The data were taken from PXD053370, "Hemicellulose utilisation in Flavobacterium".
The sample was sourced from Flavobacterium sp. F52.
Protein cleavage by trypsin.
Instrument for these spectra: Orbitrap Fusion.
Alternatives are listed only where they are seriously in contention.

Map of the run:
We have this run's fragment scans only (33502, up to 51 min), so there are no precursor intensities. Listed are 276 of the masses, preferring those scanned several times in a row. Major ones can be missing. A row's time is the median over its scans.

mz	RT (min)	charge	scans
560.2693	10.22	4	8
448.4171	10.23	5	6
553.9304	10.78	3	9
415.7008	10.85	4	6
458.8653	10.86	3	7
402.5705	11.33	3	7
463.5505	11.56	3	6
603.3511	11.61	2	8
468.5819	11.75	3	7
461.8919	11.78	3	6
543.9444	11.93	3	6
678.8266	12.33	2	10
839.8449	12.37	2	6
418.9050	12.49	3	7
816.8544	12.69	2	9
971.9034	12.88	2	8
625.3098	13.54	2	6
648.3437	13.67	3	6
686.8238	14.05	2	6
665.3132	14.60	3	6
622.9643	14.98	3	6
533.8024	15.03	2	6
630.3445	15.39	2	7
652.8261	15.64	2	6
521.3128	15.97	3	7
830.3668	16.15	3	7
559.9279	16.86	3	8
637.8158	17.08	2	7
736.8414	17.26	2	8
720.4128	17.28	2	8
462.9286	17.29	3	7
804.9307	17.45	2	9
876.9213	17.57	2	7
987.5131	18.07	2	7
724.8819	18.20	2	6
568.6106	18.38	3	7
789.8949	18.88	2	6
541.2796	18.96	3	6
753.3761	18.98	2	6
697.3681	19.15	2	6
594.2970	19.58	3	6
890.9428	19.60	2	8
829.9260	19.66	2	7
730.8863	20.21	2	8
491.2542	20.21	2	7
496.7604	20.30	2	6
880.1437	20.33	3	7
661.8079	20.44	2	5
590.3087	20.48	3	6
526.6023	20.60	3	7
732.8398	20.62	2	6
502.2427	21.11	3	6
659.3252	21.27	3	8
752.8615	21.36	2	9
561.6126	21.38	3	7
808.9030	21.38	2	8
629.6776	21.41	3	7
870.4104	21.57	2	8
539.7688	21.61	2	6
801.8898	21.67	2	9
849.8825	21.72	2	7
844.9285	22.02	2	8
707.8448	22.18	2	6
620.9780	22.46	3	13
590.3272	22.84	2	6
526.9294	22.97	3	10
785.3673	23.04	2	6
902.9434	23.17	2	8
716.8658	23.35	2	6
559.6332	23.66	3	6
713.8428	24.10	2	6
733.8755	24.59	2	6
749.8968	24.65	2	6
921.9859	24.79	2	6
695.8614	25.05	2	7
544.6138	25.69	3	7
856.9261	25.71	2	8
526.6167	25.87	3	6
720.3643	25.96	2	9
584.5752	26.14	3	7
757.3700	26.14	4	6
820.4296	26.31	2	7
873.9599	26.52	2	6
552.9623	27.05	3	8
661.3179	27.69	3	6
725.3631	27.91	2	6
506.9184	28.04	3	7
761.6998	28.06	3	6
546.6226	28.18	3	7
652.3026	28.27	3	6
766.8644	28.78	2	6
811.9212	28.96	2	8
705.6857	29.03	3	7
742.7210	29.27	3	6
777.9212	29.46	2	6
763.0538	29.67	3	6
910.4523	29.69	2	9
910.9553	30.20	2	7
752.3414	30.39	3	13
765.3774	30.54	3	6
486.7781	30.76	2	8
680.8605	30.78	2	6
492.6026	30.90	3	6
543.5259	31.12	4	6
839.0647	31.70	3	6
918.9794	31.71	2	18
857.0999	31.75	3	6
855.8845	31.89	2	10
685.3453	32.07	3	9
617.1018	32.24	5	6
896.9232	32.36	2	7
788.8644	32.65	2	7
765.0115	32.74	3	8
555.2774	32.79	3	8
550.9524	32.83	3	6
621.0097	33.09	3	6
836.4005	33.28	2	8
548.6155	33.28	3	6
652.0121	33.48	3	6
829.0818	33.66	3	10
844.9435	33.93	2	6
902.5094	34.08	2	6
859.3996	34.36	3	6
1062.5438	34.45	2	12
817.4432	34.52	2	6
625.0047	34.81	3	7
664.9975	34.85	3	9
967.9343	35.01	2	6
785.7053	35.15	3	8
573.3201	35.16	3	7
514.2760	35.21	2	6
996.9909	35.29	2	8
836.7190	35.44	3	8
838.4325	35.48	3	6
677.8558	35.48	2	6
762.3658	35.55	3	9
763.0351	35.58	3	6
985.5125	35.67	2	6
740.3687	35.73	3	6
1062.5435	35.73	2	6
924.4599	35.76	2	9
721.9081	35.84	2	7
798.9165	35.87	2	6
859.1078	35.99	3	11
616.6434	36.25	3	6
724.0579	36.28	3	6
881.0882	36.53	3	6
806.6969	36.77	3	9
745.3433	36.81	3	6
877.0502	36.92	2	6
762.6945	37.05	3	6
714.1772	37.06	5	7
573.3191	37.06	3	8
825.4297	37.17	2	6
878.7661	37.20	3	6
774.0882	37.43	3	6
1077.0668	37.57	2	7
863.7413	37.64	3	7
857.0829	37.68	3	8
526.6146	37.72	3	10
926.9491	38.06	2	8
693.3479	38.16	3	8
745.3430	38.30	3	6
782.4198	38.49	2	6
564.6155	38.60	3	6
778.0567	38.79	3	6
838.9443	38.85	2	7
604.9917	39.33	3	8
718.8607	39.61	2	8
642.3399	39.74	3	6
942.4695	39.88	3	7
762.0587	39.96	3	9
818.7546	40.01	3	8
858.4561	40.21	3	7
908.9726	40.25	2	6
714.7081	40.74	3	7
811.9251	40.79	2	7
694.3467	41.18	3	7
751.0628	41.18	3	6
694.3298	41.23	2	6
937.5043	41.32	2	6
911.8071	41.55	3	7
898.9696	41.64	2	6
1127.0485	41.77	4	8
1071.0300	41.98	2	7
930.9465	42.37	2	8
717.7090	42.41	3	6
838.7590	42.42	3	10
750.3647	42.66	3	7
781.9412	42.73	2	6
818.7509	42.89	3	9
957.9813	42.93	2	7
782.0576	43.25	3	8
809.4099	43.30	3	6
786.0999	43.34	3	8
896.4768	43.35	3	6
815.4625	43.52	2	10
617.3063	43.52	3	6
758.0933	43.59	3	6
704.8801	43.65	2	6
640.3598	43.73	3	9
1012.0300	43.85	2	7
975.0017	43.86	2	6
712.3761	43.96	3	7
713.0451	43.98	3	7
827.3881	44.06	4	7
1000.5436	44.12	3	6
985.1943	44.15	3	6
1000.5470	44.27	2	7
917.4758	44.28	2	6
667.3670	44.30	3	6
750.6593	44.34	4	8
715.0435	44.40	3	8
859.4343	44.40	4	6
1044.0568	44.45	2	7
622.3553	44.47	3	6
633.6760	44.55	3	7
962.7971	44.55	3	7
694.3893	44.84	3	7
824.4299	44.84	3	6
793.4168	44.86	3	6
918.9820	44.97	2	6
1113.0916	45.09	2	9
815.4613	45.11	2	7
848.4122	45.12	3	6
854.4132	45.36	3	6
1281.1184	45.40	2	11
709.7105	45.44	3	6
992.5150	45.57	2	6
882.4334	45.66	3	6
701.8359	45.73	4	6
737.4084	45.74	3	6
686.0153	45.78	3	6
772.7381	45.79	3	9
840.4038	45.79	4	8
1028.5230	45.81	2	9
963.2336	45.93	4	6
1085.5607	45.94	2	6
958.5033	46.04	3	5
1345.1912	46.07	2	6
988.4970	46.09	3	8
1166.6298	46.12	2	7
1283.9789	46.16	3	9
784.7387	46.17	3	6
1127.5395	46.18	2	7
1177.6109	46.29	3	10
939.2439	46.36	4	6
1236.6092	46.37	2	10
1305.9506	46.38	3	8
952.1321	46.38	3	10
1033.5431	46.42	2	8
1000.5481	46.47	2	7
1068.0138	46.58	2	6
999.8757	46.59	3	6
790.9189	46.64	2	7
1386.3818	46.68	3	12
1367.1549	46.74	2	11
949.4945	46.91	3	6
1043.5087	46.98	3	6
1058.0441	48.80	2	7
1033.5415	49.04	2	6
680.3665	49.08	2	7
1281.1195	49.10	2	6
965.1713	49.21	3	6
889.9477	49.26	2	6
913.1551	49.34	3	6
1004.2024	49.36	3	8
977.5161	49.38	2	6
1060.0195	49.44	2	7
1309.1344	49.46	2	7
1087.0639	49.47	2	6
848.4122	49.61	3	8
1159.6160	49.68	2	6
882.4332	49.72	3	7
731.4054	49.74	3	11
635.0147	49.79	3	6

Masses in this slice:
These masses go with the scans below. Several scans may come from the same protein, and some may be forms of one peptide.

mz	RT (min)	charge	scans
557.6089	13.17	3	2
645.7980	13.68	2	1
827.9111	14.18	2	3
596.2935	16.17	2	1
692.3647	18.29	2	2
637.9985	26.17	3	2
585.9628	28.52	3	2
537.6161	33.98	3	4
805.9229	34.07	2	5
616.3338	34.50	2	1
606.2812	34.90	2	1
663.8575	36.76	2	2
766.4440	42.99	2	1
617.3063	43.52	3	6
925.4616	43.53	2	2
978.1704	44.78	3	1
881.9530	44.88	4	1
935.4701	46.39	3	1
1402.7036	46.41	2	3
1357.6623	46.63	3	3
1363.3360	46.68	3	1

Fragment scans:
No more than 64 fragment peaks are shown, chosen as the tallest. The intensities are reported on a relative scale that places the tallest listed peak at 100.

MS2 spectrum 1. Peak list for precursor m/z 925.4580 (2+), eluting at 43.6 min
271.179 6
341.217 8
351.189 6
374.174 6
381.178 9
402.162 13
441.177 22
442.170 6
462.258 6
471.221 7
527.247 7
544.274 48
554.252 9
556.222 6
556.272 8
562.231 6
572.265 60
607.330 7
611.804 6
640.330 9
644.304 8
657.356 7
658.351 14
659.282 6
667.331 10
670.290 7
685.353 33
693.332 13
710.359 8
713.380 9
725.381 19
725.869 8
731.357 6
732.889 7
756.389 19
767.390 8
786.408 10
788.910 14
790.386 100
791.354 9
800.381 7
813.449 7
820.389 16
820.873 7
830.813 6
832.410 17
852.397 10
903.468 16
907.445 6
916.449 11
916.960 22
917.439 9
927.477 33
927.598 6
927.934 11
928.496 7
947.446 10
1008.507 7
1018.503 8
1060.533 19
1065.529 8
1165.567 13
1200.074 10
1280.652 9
Candidate sequences:
1. TGDGAGILFDIPHDFFK	0.99
Source protein: Glutamate synthase (NADH) large subunit (SAMN02927916_1754, A0ABY0LKX1, Flavobacterium anhuiense)
Annotation: 556.27 [y4] | 693.33 [y5] | 790.39 [y6] | 903.47 [y7] | 1018.50 [y8] | 1165.57 [y9] | 788.91 [y14++] | 402.16 [b5] | 572.27 [b7] | 685.35 [b8] | 832.41 [b9] | 947.45 [b10] | 1060.53 [b11] | 852.40 [b16++] | 441.18 [b6-H2O] | 554.25 [b7-H2O] | 667.33 [b8-H2O] | 544.27 [a7] | 657.36 [a8] | 916.45 [parent-H2O++] | 916.96 [parent-NH3++]

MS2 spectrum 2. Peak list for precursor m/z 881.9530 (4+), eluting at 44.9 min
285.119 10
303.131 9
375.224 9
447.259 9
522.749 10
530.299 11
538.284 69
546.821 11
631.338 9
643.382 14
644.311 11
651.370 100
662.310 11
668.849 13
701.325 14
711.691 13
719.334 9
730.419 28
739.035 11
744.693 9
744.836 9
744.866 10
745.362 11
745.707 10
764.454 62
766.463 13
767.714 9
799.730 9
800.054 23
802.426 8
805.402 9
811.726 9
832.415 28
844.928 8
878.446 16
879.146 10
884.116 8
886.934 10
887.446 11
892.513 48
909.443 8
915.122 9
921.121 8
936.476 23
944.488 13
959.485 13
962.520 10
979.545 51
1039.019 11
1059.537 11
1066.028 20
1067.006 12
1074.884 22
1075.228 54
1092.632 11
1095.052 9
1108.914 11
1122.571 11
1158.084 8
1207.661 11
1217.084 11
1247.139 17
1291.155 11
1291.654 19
Candidate sequences:
1. NSTPYVGLISPPPHHDIYSIEDLSQLIYDLK	0.90
Source protein: Glutamate synthase (NADH) large subunit (SAMN02927916_1754, A0ABY0LKX1, Flavobacterium anhuiense)
Annotation: 375.22 [y3] | 538.28 [y4] | 651.37 [y5] | 764.45 [y6] | 892.51 [y7] | 979.55 [y8] | 1092.63 [y9] | 546.82 [y9++] | 1207.66 [y10] | 668.85 [y11++] | 1247.14 [y21++] | 1074.88 [y28+++] | 303.13 [b3] | 662.31 [b6] | 719.33 [b7] | 832.42 [b8] | 1095.05 [b20++] | 1217.08 [b22++] | 811.73 [b22+++] | 878.45 [b24+++] | 921.12 [b25+++] | 962.52 [y8-NH3] | 285.12 [b3-H2O] | 644.31 [b6-H2O] | 701.33 [b7-H2O] | 530.30 [internal PYVGL] | 643.38 [internal PYVGLI] | 1075.23 [y28+++ isotope]

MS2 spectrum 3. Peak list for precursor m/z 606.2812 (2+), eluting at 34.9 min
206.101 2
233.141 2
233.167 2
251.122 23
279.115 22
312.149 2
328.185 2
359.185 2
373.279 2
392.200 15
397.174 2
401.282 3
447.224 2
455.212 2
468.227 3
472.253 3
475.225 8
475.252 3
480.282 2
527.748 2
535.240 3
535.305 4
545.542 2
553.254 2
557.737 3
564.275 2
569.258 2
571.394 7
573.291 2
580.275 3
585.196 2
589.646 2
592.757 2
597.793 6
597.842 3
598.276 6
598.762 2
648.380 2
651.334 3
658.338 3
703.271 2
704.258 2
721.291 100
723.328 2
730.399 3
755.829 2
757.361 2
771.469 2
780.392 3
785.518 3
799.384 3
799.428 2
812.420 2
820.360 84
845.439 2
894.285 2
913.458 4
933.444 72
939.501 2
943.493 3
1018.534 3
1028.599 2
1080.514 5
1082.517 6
Candidate sequences:
1. MFLVDMNEGR	0.99
Source protein: Glutamate synthase (NADH) large subunit (SAMN02927916_1754, A0ABY0LKX1, Flavobacterium anhuiense)
Annotation: 475.23 [y4] | 721.29 [y6] | 820.36 [y7] | 933.44 [y8] | 1080.51 [y9] | 279.12 [b2] | 392.20 [b3] | 251.12 [a2] | 328.19 [internal LVD] | 475.25 [internal FLVD]

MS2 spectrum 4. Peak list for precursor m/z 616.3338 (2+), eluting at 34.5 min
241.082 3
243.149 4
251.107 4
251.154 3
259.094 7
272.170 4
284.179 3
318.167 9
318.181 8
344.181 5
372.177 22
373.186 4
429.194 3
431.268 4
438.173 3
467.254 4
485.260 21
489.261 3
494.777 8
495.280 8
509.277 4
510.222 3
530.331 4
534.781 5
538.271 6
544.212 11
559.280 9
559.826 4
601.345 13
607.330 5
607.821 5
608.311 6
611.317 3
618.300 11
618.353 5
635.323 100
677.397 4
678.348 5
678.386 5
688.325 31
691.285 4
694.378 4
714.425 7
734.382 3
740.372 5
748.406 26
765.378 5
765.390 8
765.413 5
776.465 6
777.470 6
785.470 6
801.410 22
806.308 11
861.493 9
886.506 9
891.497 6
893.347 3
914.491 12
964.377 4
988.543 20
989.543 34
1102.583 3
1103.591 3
Candidate sequences:
1. FGIIIESAEPR	0.99
Source protein: Glutamate synthase (NADH) large subunit (SAMN02927916_1754, A0ABY0LKX1, Flavobacterium anhuiense)
Annotation: 272.17 [y2] | 559.28 [y5] | 688.33 [y6] | 801.41 [y7] | 914.49 [y8] | 318.18 [b3] | 431.27 [b4] | 607.33 [parent-H2O++] | 607.82 [parent-NH3++]
Probably mixed in: KNPDVFELIR/2 at m/z 615.85, with 530.33 [y4] | 677.40 [y5] | 776.47 [y6] | 891.50 [y7] | 988.54 [y8] | 1102.58 [y9]

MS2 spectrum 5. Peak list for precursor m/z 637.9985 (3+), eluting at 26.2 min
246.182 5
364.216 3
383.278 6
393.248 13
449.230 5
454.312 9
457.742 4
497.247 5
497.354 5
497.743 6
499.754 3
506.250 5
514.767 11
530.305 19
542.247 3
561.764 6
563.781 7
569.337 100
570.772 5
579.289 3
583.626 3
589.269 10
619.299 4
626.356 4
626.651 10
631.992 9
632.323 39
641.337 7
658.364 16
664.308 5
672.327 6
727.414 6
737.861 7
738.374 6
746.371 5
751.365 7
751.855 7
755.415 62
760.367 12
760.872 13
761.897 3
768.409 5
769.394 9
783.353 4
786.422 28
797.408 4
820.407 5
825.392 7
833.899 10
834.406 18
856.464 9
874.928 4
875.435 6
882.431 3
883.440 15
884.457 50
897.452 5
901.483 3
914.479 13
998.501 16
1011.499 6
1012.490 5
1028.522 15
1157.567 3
Candidate sequences:
1. RILADWENQQQHFVK	0.99
Source protein: Glutamate synthase (NADH) large subunit (SAMN02927916_1754, A0ABY0LKX1, Flavobacterium anhuiense)
Annotation: 246.18 [y2] | 393.25 [y3] | 530.31 [y4] | 658.36 [y5] | 786.42 [y6] | 914.48 [y7] | 457.74 [y7++] | 1028.52 [y8] | 514.77 [y8++] | 1157.57 [y9] | 579.29 [y9++] | 672.33 [y10++] | 383.28 [b3] | 454.31 [b4] | 569.34 [b5] | 755.42 [b6] | 884.46 [b7] | 998.50 [b8] | 499.75 [b8++] | 563.78 [b9++] | 760.37 [b12++] | 833.90 [b13++] | 883.44 [b14++] | 641.34 [y5-NH3] | 769.39 [y6-NH3] | 897.45 [y7-NH3] | 449.23 [y7-NH3++] | 1011.50 [y8-NH3] | 506.25 [y8-NH3++] | 570.77 [y9-NH3++] | 619.30 [b10-NH3++] | 751.37 [b12-H2O++] | 751.86 [b12-NH3++] | 825.39 [b13-NH3++] | 874.93 [b14-NH3++] | 856.46 [a7] | 631.99 [parent-H2O+++] | 632.32 [parent-NH3+++] | 760.87 [b12++ isotope] | 834.41 [b13++ isotope] | 875.44 [b14-NH3++ isotope]

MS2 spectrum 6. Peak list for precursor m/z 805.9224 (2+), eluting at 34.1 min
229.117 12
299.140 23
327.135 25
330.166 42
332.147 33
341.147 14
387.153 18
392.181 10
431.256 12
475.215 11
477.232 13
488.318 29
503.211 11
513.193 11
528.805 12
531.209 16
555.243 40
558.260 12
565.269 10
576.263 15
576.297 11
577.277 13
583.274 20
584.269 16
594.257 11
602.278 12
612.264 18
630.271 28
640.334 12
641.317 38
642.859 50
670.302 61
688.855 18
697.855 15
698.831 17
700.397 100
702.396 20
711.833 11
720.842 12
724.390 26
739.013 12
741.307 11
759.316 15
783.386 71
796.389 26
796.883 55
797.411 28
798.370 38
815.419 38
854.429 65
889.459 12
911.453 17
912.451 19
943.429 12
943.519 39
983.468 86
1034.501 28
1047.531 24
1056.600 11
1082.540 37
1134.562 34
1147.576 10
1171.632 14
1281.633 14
Candidate sequences:
1. YYIDLKDPDLVTR	0.99
Source protein: Glutamate synthase (NADH) large subunit (SAMN02927916_1754, A0ABY0LKX1, Flavobacterium anhuiense)
Annotation: 488.32 [y4] | 700.40 [y6] | 815.42 [y7] | 943.52 [y8] | 1056.60 [y9] | 528.81 [y9++] | 1171.63 [y10] | 642.86 [y11++] | 724.39 [y12++] | 327.14 [b2] | 555.24 [b4] | 911.45 [b7] | 299.14 [a2] | 797.41 [parent-NH3++] | 392.18 [internal YID] | 912.45 [b7 isotope]
Probably mixed in: GDVDGSVEALSDSFSK/2 at m/z 806.87, with 387.15 [b4] | 583.27 [y5] | 630.27 [b7] | 670.30 [y6] | 759.32 [b8] | 783.39 [y7] | 854.43 [y8] | 943.43 [b10] | 983.47 [y9] | 1082.54 [y10]

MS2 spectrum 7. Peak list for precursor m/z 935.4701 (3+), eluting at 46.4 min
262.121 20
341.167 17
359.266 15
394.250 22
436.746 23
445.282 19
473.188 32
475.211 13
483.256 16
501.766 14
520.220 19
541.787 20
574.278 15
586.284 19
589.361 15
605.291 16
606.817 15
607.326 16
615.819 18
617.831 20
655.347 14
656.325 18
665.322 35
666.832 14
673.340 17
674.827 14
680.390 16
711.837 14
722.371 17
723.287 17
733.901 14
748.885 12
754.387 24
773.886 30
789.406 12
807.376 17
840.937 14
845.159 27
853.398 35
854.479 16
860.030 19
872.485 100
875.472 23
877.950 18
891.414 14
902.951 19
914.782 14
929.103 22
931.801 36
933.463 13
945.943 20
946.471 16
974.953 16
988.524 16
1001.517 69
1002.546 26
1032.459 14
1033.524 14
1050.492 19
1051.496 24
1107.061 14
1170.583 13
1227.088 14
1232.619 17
Candidate sequences:
1. GLFEFNNLDPISIDEVEPWTEIVK	0.60
2. other	0.40
Source protein: Glutamate synthase (NADH) large subunit (SAMN02927916_1754, A0ABY0LKX1, Flavobacterium anhuiense), if the peptide is right
Annotation: 359.27 [y3] | 589.36 [y5] | 872.49 [y7] | 436.75 [y7++] | 1001.52 [y8] | 877.95 [y15++] | 1050.49 [b9] | 854.48 [y7-H2O] | 606.82 [y10-NH3++] | 1170.58 [y20-H2O++] | 1032.46 [b9-H2O] | 473.19 [internal DEVE] | 1051.50 [b9 isotope]

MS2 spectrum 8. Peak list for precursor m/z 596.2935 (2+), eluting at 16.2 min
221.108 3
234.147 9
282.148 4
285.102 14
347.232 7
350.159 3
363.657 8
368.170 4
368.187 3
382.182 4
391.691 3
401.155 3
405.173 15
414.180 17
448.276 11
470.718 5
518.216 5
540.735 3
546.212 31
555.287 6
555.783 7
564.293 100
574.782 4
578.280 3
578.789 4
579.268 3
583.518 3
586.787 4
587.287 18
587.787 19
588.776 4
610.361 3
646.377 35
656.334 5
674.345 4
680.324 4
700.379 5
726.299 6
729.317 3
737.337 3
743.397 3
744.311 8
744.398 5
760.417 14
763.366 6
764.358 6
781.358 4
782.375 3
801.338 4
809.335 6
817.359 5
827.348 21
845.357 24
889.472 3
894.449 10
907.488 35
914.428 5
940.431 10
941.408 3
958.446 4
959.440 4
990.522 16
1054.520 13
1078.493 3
Candidate sequences:
1. HM(+15.99)FNPTTISK	0.99
Source protein: Glutamate synthase (NADH) large subunit (SAMN02927916_1754, A0ABY0LKX1, Flavobacterium anhuiense)
Annotation: 234.15 [y2] | 347.23 [y3] | 448.28 [y4] | 646.38 [y6] | 760.42 [y7] | 907.49 [y8] | 1054.52 [y9] | 285.10 [b2] | 546.21 [b4] | 744.31 [b6] | 845.36 [b7] | 958.45 [b8] | 743.40 [y7-NH3] | 889.47 [y8-H2O] | 990.52 [y9-CH4SO] | 368.17 [b3-CH4SO] | 579.27 [b5-CH4SO] | 726.30 [b6-H2O] | 363.66 [b6-H2O++] | 781.36 [b7-CH4SO] | 827.35 [b7-H2O] | 414.18 [b7-H2O++] | 894.45 [b8-CH4SO] | 940.43 [b8-H2O] | 941.41 [b8-NH3] | 470.72 [b8-H2O++] | 518.22 [a4] | 564.29 [parent-CH4SO++] | 587.29 [parent-H2O++] | 587.79 [parent-NH3++]

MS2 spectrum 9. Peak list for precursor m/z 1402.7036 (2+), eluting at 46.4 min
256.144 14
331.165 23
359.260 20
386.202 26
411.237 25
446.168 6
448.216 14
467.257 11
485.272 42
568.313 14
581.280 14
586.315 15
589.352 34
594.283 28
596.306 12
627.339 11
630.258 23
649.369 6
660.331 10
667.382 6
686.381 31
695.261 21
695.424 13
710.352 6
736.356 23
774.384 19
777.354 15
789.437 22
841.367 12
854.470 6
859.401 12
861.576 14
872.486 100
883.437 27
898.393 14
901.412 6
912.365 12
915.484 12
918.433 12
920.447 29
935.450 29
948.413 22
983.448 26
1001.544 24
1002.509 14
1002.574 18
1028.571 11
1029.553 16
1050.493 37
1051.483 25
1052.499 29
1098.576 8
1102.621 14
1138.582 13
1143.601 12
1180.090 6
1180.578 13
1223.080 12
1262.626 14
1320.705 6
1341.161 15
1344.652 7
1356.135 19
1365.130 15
Candidate sequences:
1. GLFEFNNLDPISIDEVEPWTEIVK	0.90
Source protein: Glutamate synthase (NADH) large subunit (SAMN02927916_1754, A0ABY0LKX1, Flavobacterium anhuiense)
Annotation: 359.26 [y3] | 589.35 [y5] | 872.49 [y7] | 1001.54 [y8] | 1344.65 [y11] | 594.28 [b5] | 935.45 [b8] | 1050.49 [b9] | 854.47 [y7-H2O] | 918.43 [b8-NH3]

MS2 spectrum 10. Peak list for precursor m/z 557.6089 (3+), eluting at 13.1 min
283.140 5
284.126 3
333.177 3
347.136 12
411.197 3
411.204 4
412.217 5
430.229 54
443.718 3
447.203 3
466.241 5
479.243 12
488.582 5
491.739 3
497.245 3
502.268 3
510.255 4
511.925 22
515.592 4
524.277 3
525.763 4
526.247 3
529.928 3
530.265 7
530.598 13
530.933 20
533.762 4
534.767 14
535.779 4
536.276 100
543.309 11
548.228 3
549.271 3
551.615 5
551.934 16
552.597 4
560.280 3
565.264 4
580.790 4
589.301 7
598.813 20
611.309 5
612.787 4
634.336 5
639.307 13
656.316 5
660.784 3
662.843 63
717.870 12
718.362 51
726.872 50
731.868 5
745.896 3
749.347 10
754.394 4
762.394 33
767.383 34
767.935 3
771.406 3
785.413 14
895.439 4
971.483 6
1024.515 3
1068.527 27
Candidate sequences:
1. M(+15.99)AQGAKPGEGGQLPGEK	0.99
Source protein: Glutamate synthase (NADH) large subunit (SAMN02927916_1754, A0ABY0LKX1, Flavobacterium anhuiense)
Annotation: 333.18 [y3] | 430.23 [y4] | 543.31 [y5] | 785.41 [y8] | 971.48 [y10] | 1068.53 [y11] | 534.77 [y11++] | 598.81 [y12++] | 634.34 [y13++] | 662.84 [y14++] | 726.87 [y15++] | 762.39 [y16++] | 347.14 [b3] | 412.22 [y4-H2O] | 525.76 [y11-H2O++] | 526.25 [y11-NH3++] | 717.87 [y15-H2O++] | 718.36 [y15-NH3++] | 283.14 [b3-CH4SO] | 411.20 [b5-CH4SO] | 612.79 [b13-NH3++] | 536.28 [parent-CH4SO+++] | 551.62 [parent-H2O+++] | 551.93 [parent-NH3+++]

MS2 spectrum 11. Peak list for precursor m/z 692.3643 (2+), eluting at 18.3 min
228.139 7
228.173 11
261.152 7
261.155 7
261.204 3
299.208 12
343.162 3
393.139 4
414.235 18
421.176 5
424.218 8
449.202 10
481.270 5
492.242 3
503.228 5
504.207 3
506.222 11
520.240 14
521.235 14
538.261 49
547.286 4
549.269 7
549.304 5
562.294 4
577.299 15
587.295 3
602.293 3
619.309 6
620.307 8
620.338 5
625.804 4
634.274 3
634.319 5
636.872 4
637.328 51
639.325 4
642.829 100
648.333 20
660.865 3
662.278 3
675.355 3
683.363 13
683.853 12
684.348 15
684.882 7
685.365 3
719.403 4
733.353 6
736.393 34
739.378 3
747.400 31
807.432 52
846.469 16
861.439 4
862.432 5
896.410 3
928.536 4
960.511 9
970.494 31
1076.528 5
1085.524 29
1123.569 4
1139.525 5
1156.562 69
Candidate sequences:
1. VKADYAVVNYNK	0.99
Source protein: Glutamate synthase (NADH) large subunit (SAMN02927916_1754, A0ABY0LKX1, Flavobacterium anhuiense)
Annotation: 261.16 [y2] | 424.22 [y3] | 538.26 [y4] | 637.33 [y5] | 736.39 [y6] | 807.43 [y7] | 970.49 [y8] | 1085.52 [y9] | 1156.56 [y10] | 642.83 [y11++] | 228.17 [b2] | 299.21 [b3] | 414.24 [b4] | 577.30 [b5] | 648.33 [b6] | 747.40 [b7] | 846.47 [b8] | 960.51 [b9] | 1123.57 [b10] | 562.29 [b10++] | 619.31 [b11++] | 521.24 [y4-NH3] | 620.31 [y5-NH3] | 1139.53 [y10-NH3] | 634.32 [y11-NH3++] | 549.30 [a5] | 620.34 [a6] | 719.40 [a7] | 683.36 [parent-H2O++] | 683.85 [parent-NH3++] | 449.20 [internal DYAV]

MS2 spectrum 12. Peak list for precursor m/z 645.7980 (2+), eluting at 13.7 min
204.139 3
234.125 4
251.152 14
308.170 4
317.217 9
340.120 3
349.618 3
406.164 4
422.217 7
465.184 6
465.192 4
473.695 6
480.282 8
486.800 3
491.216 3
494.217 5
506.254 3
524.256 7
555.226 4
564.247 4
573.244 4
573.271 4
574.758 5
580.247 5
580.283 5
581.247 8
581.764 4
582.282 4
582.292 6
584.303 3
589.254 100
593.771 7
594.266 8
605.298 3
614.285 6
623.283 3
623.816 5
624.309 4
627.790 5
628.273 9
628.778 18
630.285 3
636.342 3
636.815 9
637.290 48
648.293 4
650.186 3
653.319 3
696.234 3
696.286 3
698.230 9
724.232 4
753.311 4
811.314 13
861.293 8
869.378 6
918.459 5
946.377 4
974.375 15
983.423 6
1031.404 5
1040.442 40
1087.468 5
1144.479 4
Candidate sequences:
1. IHGNC(+57.02)NDYLGK	0.99
Source protein: Glutamate synthase (NADH) large subunit (SAMN02927916_1754, A0ABY0LKX1, Flavobacterium anhuiense)
Annotation: 317.22 [y3] | 480.28 [y4] | 869.38 [y7] | 983.42 [y8] | 1040.44 [y9] | 589.25 [y10++] | 251.15 [b2] | 308.17 [b3] | 422.22 [b4] | 696.29 [b6] | 811.31 [b7] | 406.16 [b7++] | 974.38 [b8] | 1087.47 [b9] | 1144.48 [b10] | 580.25 [y10-H2O++] | 946.38 [a8] | 637.29 [parent-NH3++]

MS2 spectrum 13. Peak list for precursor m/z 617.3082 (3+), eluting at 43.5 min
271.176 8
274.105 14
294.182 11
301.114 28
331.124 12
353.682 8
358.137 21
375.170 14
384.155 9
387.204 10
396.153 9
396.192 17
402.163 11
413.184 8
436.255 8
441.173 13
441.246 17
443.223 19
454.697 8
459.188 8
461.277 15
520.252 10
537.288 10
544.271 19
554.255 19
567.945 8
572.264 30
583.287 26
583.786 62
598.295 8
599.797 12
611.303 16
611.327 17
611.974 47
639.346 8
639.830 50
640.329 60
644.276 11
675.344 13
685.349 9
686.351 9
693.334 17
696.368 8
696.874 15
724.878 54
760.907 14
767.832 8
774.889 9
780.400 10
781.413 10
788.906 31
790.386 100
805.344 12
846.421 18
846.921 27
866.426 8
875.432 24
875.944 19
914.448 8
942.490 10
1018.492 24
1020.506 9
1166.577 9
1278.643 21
Same neutral mass as scan 1, at another charge and at about the same time. The peaks in common include scan 1's b5, b7, b8, y5, y6, y8 and y14++.
Candidate sequences:
1. TGDGAGILFDIPHDFFK	0.99
Source protein: Glutamate synthase (NADH) large subunit (SAMN02927916_1754, A0ABY0LKX1, Flavobacterium anhuiense)
Annotation: 294.18 [y2] | 441.25 [y3] | 693.33 [y5] | 790.39 [y6] | 1018.49 [y8] | 583.29 [y9++] | 1278.64 [y10] | 639.83 [y10++] | 696.37 [y11++] | 724.88 [y12++] | 788.91 [y14++] | 846.42 [y15++] | 274.11 [b3] | 331.12 [b4] | 402.16 [b5] | 459.19 [b6] | 572.26 [b7] | 685.35 [b8] | 780.40 [y14-NH3++] | 866.43 [y16-NH3++] | 384.16 [b5-H2O] | 441.17 [b6-H2O] | 554.26 [b7-H2O] | 544.27 [a7] | 611.30 [parent-H2O+++] | 301.11 [internal GDGA] | 644.28 [internal PHDFF] | 640.33 [y10++ isotope] | 846.92 [y15++ isotope]

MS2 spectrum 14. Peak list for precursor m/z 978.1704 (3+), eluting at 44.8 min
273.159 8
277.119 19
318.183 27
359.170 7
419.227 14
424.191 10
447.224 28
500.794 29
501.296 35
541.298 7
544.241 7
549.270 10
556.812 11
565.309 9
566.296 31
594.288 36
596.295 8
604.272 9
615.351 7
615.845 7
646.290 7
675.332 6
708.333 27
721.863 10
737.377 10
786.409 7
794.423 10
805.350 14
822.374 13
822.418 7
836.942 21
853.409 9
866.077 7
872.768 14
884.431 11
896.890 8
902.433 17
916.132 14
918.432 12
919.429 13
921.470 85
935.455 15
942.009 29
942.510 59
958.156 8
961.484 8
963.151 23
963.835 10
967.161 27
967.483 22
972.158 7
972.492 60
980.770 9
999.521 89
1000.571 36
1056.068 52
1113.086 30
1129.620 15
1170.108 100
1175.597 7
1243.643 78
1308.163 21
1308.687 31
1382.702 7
Against scan 9, the neutral mass is about 128.10 Da heavier. Recurring here: scan 9's b5 and b8. Moved by the same mass: scan 9's y7 to 1000.57 (y8 here), y8 to 1129.62 (y9 here).
Candidate sequences:
1. GLFEFNNLDPISIDEVEPWTEIVKK	0.90
Source protein: Glutamate synthase (NADH) large subunit (SAMN02927916_1754, A0ABY0LKX1, Flavobacterium anhuiense)
Annotation: 1000.57 [y8] | 500.79 [y8++] | 1129.62 [y9] | 565.31 [y9++] | 836.94 [y14++] | 942.01 [y16++] | 999.52 [y17++] | 1056.07 [y18++] | 1113.09 [y19++] | 1170.11 [y20++] | 1243.64 [y21++] | 1308.16 [y22++] | 921.47 [y23+++] | 318.18 [b3] | 447.22 [b4] | 594.29 [b5] | 708.33 [b6] | 822.37 [b7] | 935.46 [b8] | 805.35 [b7-NH3] | 918.43 [b8-NH3] | 419.23 [a4] | 566.30 [a5] | 972.16 [parent-H2O+++] | 972.49 [parent-NH3+++] | 277.12 [internal FE] | 501.30 [y8++ isotope] | 919.43 [b8-NH3 isotope] | 942.51 [y16++ isotope]

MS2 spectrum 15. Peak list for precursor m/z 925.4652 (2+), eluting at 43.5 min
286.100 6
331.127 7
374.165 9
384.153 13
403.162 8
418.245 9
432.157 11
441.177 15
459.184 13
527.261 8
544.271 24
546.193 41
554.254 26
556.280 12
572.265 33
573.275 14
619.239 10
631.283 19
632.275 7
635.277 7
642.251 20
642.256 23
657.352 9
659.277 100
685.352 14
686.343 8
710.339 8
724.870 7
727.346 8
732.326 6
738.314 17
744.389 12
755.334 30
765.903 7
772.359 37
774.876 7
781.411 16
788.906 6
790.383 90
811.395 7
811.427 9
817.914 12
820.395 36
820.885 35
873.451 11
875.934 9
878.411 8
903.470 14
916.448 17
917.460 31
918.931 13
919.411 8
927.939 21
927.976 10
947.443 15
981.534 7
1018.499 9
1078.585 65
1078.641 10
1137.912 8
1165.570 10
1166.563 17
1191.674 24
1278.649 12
The same neutral mass as scan 13, in a different charge state and at about the same time. The peaks in common include that scan's b6, b7, b8, y6, y8, y10, y12++ and y14++.
Candidate sequences:
1. TGDGAGILFDIPHDFFK	0.90
Source protein: Glutamate synthase (NADH) large subunit (SAMN02927916_1754, A0ABY0LKX1, Flavobacterium anhuiense)
Annotation: 556.28 [y4] | 790.38 [y6] | 903.47 [y7] | 1018.50 [y8] | 1165.57 [y9] | 1278.65 [y10] | 724.87 [y12++] | 788.91 [y14++] | 331.13 [b4] | 459.18 [b6] | 572.27 [b7] | 685.35 [b8] | 947.44 [b10] | 384.15 [b5-H2O] | 441.18 [b6-H2O] | 554.25 [b7-H2O] | 544.27 [a7] | 657.35 [a8] | 916.45 [parent-H2O++]

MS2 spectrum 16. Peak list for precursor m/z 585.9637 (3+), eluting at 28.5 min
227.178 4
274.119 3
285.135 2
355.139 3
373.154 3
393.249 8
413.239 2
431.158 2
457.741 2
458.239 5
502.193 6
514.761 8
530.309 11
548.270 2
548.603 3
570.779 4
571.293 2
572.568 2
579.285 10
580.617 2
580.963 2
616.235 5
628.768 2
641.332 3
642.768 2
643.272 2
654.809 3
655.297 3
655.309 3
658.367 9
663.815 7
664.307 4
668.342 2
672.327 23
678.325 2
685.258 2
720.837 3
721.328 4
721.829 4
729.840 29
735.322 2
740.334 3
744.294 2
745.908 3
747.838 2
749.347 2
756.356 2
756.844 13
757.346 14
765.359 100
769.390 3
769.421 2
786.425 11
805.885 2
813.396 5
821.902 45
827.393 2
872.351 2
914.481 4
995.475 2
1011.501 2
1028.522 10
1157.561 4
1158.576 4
Against scan 5, the neutral mass is about 156.10 Da lighter. The peaks in common include that scan's y6, y7, y7++, y8, y8++, y9, y9++ and y10++. Shifted by that mass: that scan's b3 to 227.18 (b2 here), b5 to 413.24 (b4 here).
Candidate sequences:
1. ILADWENQQQHFVK	0.99
Source protein: Glutamate synthase (NADH) large subunit (SAMN02927916_1754, A0ABY0LKX1, Flavobacterium anhuiense)
Annotation: 393.25 [y3] | 530.31 [y4] | 658.37 [y5] | 786.43 [y6] | 914.48 [y7] | 457.74 [y7++] | 1028.52 [y8] | 514.76 [y8++] | 1157.56 [y9] | 579.29 [y9++] | 672.33 [y10++] | 729.84 [y11++] | 765.36 [y12++] | 821.90 [y13++] | 548.27 [y13+++] | 227.18 [b2] | 413.24 [b4] | 641.33 [y5-NH3] | 769.39 [y6-NH3] | 1011.50 [y8-NH3] | 570.78 [y9-NH3++] | 663.82 [y10-NH3++] | 720.84 [y11-H2O++] | 721.33 [y11-NH3++] | 756.36 [y12-H2O++] | 756.84 [y12-NH3++] | 813.40 [y13-NH3++] | 285.14 [internal HF] | 431.16 [internal DWE] | 502.19 [internal ADWE] | 548.60 [y13+++ isotope] | 721.83 [y11-NH3++ isotope] | 757.35 [y12-NH3++ isotope]

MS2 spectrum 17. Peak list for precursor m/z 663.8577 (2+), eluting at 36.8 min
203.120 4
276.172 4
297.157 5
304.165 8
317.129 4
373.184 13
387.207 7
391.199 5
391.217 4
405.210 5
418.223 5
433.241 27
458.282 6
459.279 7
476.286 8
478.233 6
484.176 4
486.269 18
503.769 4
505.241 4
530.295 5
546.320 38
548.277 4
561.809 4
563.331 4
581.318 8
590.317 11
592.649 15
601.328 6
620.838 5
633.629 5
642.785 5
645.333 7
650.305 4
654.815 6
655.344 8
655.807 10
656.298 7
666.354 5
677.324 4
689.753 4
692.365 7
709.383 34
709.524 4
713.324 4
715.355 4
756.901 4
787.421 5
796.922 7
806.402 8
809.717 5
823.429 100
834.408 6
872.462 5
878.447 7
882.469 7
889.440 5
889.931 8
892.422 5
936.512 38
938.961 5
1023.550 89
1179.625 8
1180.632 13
Candidate sequences:
1. FGVSINYLTNAK	0.99
Source protein: Glutamate synthase (NADH) large subunit (SAMN02927916_1754, A0ABY0LKX1, Flavobacterium anhuiense)
Annotation: 433.24 [y4] | 546.32 [y5] | 709.38 [y6] | 823.43 [y7] | 936.51 [y8] | 1023.55 [y9] | 561.81 [y10++] | 1179.63 [y11] | 590.32 [y11++] | 304.17 [b3] | 391.20 [b4] | 692.37 [y6-NH3] | 806.40 [y7-NH3] | 503.77 [y9-NH3++] | 581.32 [y11-H2O++] | 373.18 [b4-H2O] | 486.27 [b5-H2O] | 276.17 [a3] | 655.34 [parent-NH3++]

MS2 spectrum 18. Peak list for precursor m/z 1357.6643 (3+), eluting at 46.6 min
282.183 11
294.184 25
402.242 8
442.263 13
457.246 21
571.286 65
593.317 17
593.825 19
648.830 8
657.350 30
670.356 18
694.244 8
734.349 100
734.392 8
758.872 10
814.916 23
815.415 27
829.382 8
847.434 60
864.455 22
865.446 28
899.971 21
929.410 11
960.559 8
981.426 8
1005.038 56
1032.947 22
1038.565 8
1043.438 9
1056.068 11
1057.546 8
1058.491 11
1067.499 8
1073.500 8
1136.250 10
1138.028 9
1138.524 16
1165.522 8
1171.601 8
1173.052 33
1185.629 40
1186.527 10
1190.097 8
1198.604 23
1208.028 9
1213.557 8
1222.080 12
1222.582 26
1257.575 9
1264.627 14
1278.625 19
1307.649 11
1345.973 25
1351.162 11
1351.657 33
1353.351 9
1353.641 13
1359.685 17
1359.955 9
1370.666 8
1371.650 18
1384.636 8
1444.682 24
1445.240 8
Candidate sequences:
1. TIINPMGSDGAEAISSMGNDTPLAVLSDQPQLLYNYFK	0.90
Source protein: Glutamate synthase (NADH) large subunit (SAMN02927916_1754, A0ABY0LKX1, Flavobacterium anhuiense)
Annotation: 294.18 [y2] | 457.25 [y3] | 571.29 [y4] | 734.35 [y5] | 847.43 [y6] | 1185.63 [y9] | 593.32 [y9++] | 657.35 [y10++] | 814.92 [y13++] | 864.46 [y14++] | 899.97 [y15++] | 1005.04 [y17++] | 1198.60 [y21++] | 1307.65 [y23++] | 1351.16 [y24++] | 442.26 [b4] | 670.36 [b6] | 1186.53 [b12] | 1257.58 [b13] | 1370.67 [b14] | 648.83 [y10-NH3++] | 1190.10 [y21-NH3++] | 1353.64 [b14-NH3] | 1351.66 [parent-H2O+++] | 282.18 [internal PLA] | 815.42 [y13++ isotope]

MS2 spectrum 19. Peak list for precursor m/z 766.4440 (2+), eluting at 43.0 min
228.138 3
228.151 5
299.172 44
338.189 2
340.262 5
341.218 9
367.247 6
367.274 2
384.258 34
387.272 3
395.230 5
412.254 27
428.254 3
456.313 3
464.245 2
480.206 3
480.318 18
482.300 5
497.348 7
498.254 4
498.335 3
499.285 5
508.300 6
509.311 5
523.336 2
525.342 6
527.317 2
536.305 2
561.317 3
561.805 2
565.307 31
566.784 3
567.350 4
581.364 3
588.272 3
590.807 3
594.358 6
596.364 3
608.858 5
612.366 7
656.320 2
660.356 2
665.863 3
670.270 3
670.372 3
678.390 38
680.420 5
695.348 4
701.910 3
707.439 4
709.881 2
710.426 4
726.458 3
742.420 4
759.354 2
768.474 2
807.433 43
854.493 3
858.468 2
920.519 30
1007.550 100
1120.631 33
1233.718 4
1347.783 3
Candidate sequences:
1. IANLLSLEIGGIYR	0.99
Source protein: Glutamate synthase (NADH) large subunit (SAMN02927916_1754, A0ABY0LKX1, Flavobacterium anhuiense)
Annotation: 565.31 [y5] | 678.39 [y6] | 807.43 [y7] | 920.52 [y8] | 1007.55 [y9] | 1120.63 [y10] | 1233.72 [y11] | 299.17 [b3] | 412.25 [b4] | 525.34 [b5] | 612.37 [b6] | 854.49 [b8] | 665.86 [y12-NH3++] | 395.23 [b4-NH3] | 594.36 [b6-H2O] | 707.44 [b7-H2O] | 384.26 [a4] | 341.22 [internal NLL]

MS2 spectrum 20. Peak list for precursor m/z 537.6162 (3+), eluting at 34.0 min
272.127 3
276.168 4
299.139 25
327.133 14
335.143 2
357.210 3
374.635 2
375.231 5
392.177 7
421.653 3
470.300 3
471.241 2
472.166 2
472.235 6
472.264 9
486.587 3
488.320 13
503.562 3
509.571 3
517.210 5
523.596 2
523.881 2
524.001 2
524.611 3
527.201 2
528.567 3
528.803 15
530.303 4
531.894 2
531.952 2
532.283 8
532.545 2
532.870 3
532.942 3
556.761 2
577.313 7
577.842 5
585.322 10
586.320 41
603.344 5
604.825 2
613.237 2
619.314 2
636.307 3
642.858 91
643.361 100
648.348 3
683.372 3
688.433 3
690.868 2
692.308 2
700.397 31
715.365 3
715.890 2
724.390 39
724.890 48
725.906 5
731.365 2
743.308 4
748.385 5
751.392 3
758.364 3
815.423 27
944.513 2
Same neutral mass as scan 6, at another charge and at about the same time. Shared peaks include that scan's b2, y4, y6, y7, y9++, y11++ and y12++.
Candidate sequences:
1. YYIDLKDPDLVTR	0.99
Source protein: Glutamate synthase (NADH) large subunit (SAMN02927916_1754, A0ABY0LKX1, Flavobacterium anhuiense)
Annotation: 276.17 [y2] | 375.23 [y3] | 488.32 [y4] | 603.34 [y5] | 700.40 [y6] | 815.42 [y7] | 472.26 [y8++] | 528.80 [y9++] | 586.32 [y10++] | 642.86 [y11++] | 724.39 [y12++] | 327.13 [b2] | 470.30 [y4-H2O] | 683.37 [y6-NH3] | 577.31 [y10-H2O++] | 299.14 [a2] | 357.21 [internal DLK] | 392.18 [internal YID] | 472.24 [internal DLKD] | 643.36 [y11++ isotope] | 724.89 [y12++ isotope]

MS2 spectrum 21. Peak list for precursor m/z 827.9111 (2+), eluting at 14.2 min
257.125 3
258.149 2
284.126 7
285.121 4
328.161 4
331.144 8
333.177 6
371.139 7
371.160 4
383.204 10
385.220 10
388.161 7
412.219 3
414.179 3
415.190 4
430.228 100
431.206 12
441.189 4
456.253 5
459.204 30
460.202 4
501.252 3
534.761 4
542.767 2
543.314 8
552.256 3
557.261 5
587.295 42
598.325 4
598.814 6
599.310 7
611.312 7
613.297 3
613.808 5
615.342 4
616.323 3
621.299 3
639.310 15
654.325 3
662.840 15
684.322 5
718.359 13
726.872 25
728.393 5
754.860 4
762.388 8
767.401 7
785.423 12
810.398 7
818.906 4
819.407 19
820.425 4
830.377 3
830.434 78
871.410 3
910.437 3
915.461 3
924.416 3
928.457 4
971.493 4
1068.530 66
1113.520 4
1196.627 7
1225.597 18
Against scan 10, the neutral mass is about 16.00 Da lighter. Recurring here: that scan's y8, y10, y11, y11++, y12++, y14++, y15++ and y16++. Moved by the same mass: that scan's b3 to 331.14.
Candidate sequences:
1. MAQGAKPGEGGQLPGEK	0.99
Source protein: Glutamate synthase (NADH) large subunit (SAMN02927916_1754, A0ABY0LKX1, Flavobacterium anhuiense)
Annotation: 333.18 [y3] | 430.23 [y4] | 543.31 [y5] | 728.39 [y7] | 785.42 [y8] | 971.49 [y10] | 1068.53 [y11] | 534.76 [y11++] | 1196.63 [y12] | 598.81 [y12++] | 662.84 [y14++] | 726.87 [y15++] | 762.39 [y16++] | 331.14 [b3] | 388.16 [b4] | 459.20 [b5] | 587.30 [b6] | 1225.60 [b13] | 613.30 [b13++] | 754.86 [b16++] | 258.15 [y2-H2O] | 412.22 [y4-H2O] | 767.40 [y8-H2O] | 654.33 [y14-NH3++] | 718.36 [y15-NH3++] | 371.14 [b4-NH3] | 441.19 [b5-H2O] | 431.21 [a5] | 818.91 [parent-H2O++] | 819.41 [parent-NH3++] | 257.13 [internal AQG] | 284.13 [internal PGE] | 328.16 [internal AQGA] | 385.22 [internal QGAK] | 599.31 [y12++ isotope]

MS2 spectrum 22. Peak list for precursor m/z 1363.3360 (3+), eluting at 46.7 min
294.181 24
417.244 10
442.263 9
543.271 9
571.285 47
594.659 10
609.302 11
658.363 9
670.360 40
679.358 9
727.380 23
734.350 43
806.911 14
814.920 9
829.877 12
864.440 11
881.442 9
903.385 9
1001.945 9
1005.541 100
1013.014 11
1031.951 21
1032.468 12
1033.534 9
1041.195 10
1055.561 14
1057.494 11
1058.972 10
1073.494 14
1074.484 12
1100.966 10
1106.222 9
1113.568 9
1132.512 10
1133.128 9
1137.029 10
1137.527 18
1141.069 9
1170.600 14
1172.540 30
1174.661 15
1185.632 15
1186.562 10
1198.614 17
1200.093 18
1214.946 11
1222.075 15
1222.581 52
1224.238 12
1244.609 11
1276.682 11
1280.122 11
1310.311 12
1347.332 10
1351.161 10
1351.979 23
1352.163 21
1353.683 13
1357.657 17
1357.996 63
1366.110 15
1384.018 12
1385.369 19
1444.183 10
Candidate sequences:
1. TIINPMGSDGAEAISSM(+15.99)GNDTPLAVLSDQPQLLYNYFK with an M+1 precursor	0.50
2. TIINPM(+15.99)GSDGAEAISSMGNDTPLAVLSDQPQLLYNYFK with an M+1 precursor	0.35
3. other	0.15
Source protein: Glutamate synthase (NADH) large subunit (SAMN02927916_1754, A0ABY0LKX1, Flavobacterium anhuiense)
Annotation (first sequence): 294.18 [y2] | 571.29 [y4] | 734.35 [y5] | 1185.63 [y9] | 814.92 [y13++] | 864.44 [y14++] | 1055.56 [y18++] | 1198.61 [y21++] | 442.26 [b4] | 670.36 [b6] | 727.38 [b7] | 1057.49 [b11]

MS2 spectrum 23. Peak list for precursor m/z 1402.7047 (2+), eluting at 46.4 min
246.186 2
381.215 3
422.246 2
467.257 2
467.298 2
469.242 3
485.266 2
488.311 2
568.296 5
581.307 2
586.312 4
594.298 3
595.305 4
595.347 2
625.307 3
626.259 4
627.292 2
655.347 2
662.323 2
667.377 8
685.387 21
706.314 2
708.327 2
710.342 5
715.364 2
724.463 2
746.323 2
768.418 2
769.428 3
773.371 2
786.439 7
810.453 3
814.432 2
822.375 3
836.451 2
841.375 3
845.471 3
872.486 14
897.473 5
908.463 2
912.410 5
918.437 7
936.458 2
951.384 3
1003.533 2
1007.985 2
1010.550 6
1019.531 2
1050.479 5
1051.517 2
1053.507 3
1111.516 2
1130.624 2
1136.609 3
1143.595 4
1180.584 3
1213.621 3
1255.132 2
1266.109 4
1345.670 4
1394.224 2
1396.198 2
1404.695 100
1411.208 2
The same precursor as scan 9 and at about the same time. Shared peaks include scan 9's b5, b9 and y7.
Candidate sequences:
1. GLFEFNNLDPISIDEVEPWTEIVK	0.90
Source protein: Glutamate synthase (NADH) large subunit (SAMN02927916_1754, A0ABY0LKX1, Flavobacterium anhuiense)
Annotation: 246.19 [y2] | 488.31 [y4] | 872.49 [y7] | 594.30 [b5] | 708.33 [b6] | 822.38 [b7] | 1050.48 [b9] | 918.44 [b8-NH3]

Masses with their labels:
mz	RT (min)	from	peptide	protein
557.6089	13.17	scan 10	M(+15.99)AQGAKPGEGGQLPGEK	Glutamate synthase (NADH) large subunit (A0ABY0LKX1)
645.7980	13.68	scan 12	IHGNC(+57.02)NDYLGK	Glutamate synthase (NADH) large subunit (A0ABY0LKX1)
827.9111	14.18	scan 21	MAQGAKPGEGGQLPGEK	Glutamate synthase (NADH) large subunit (A0ABY0LKX1)
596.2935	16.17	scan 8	HM(+15.99)FNPTTISK	Glutamate synthase (NADH) large subunit (A0ABY0LKX1)
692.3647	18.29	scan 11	VKADYAVVNYNK	Glutamate synthase (NADH) large subunit (A0ABY0LKX1)
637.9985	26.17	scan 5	RILADWENQQQHFVK	Glutamate synthase (NADH) large subunit (A0ABY0LKX1)
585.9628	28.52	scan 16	ILADWENQQQHFVK	Glutamate synthase (NADH) large subunit (A0ABY0LKX1)
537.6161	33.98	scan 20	YYIDLKDPDLVTR	Glutamate synthase (NADH) large subunit (A0ABY0LKX1)
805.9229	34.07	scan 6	YYIDLKDPDLVTR	Glutamate synthase (NADH) large subunit (A0ABY0LKX1)
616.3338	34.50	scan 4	FGIIIESAEPR	Glutamate synthase (NADH) large subunit (A0ABY0LKX1)
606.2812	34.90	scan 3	MFLVDMNEGR	Glutamate synthase (NADH) large subunit (A0ABY0LKX1)
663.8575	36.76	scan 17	FGVSINYLTNAK	Glutamate synthase (NADH) large subunit (A0ABY0LKX1)
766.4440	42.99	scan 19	IANLLSLEIGGIYR	Glutamate synthase (NADH) large subunit (A0ABY0LKX1)
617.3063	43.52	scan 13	TGDGAGILFDIPHDFFK	Glutamate synthase (NADH) large subunit (A0ABY0LKX1)
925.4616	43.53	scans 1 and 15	TGDGAGILFDIPHDFFK	Glutamate synthase (NADH) large subunit (A0ABY0LKX1)
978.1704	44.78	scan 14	GLFEFNNLDPISIDEVEPWTEIVKK	Glutamate synthase (NADH) large subunit (A0ABY0LKX1)
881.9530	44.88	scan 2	NSTPYVGLISPPPHHDIYSIEDLSQLIYDLK	Glutamate synthase (NADH) large subunit (A0ABY0LKX1)
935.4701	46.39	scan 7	GLFEFNNLDPISIDEVEPWTEIVK (uncertain)	Glutamate synthase (NADH) large subunit (A0ABY0LKX1), if the peptide is right
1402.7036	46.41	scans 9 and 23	GLFEFNNLDPISIDEVEPWTEIVK	Glutamate synthase (NADH) large subunit (A0ABY0LKX1)
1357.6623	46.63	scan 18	TIINPMGSDGAEAISSMGNDTPLAVLSDQPQLLYNYFK	Glutamate synthase (NADH) large subunit (A0ABY0LKX1)
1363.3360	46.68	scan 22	TIINPMGSDGAEAISSM(+15.99)GNDTPLAVLSDQPQLLYNYFK with an M+1 precursor (site uncertain)	Glutamate synthase (NADH) large subunit (A0ABY0LKX1)

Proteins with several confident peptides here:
- Scans 1, 2, 3, 4, 5, 6, 8, 9, 10, 11, 12, 13, 14, 15, 16, 17, 18, 19, 20, 21, 22 and 23: 16 peptides of Glutamate synthase (NADH) large subunit (SAMN02927916_1754, A0ABY0LKX1, Flavobacterium anhuiense). These scans cover residues 81-97, 233-245, 432-441, 502-539, 681-691, 728-739, 812-825, 833-842, 874-898, 961-972, 978-994, 1004-1034, 1336-1346 and 1490-1504 of its 1529 residues. Scan 7 may belong here too.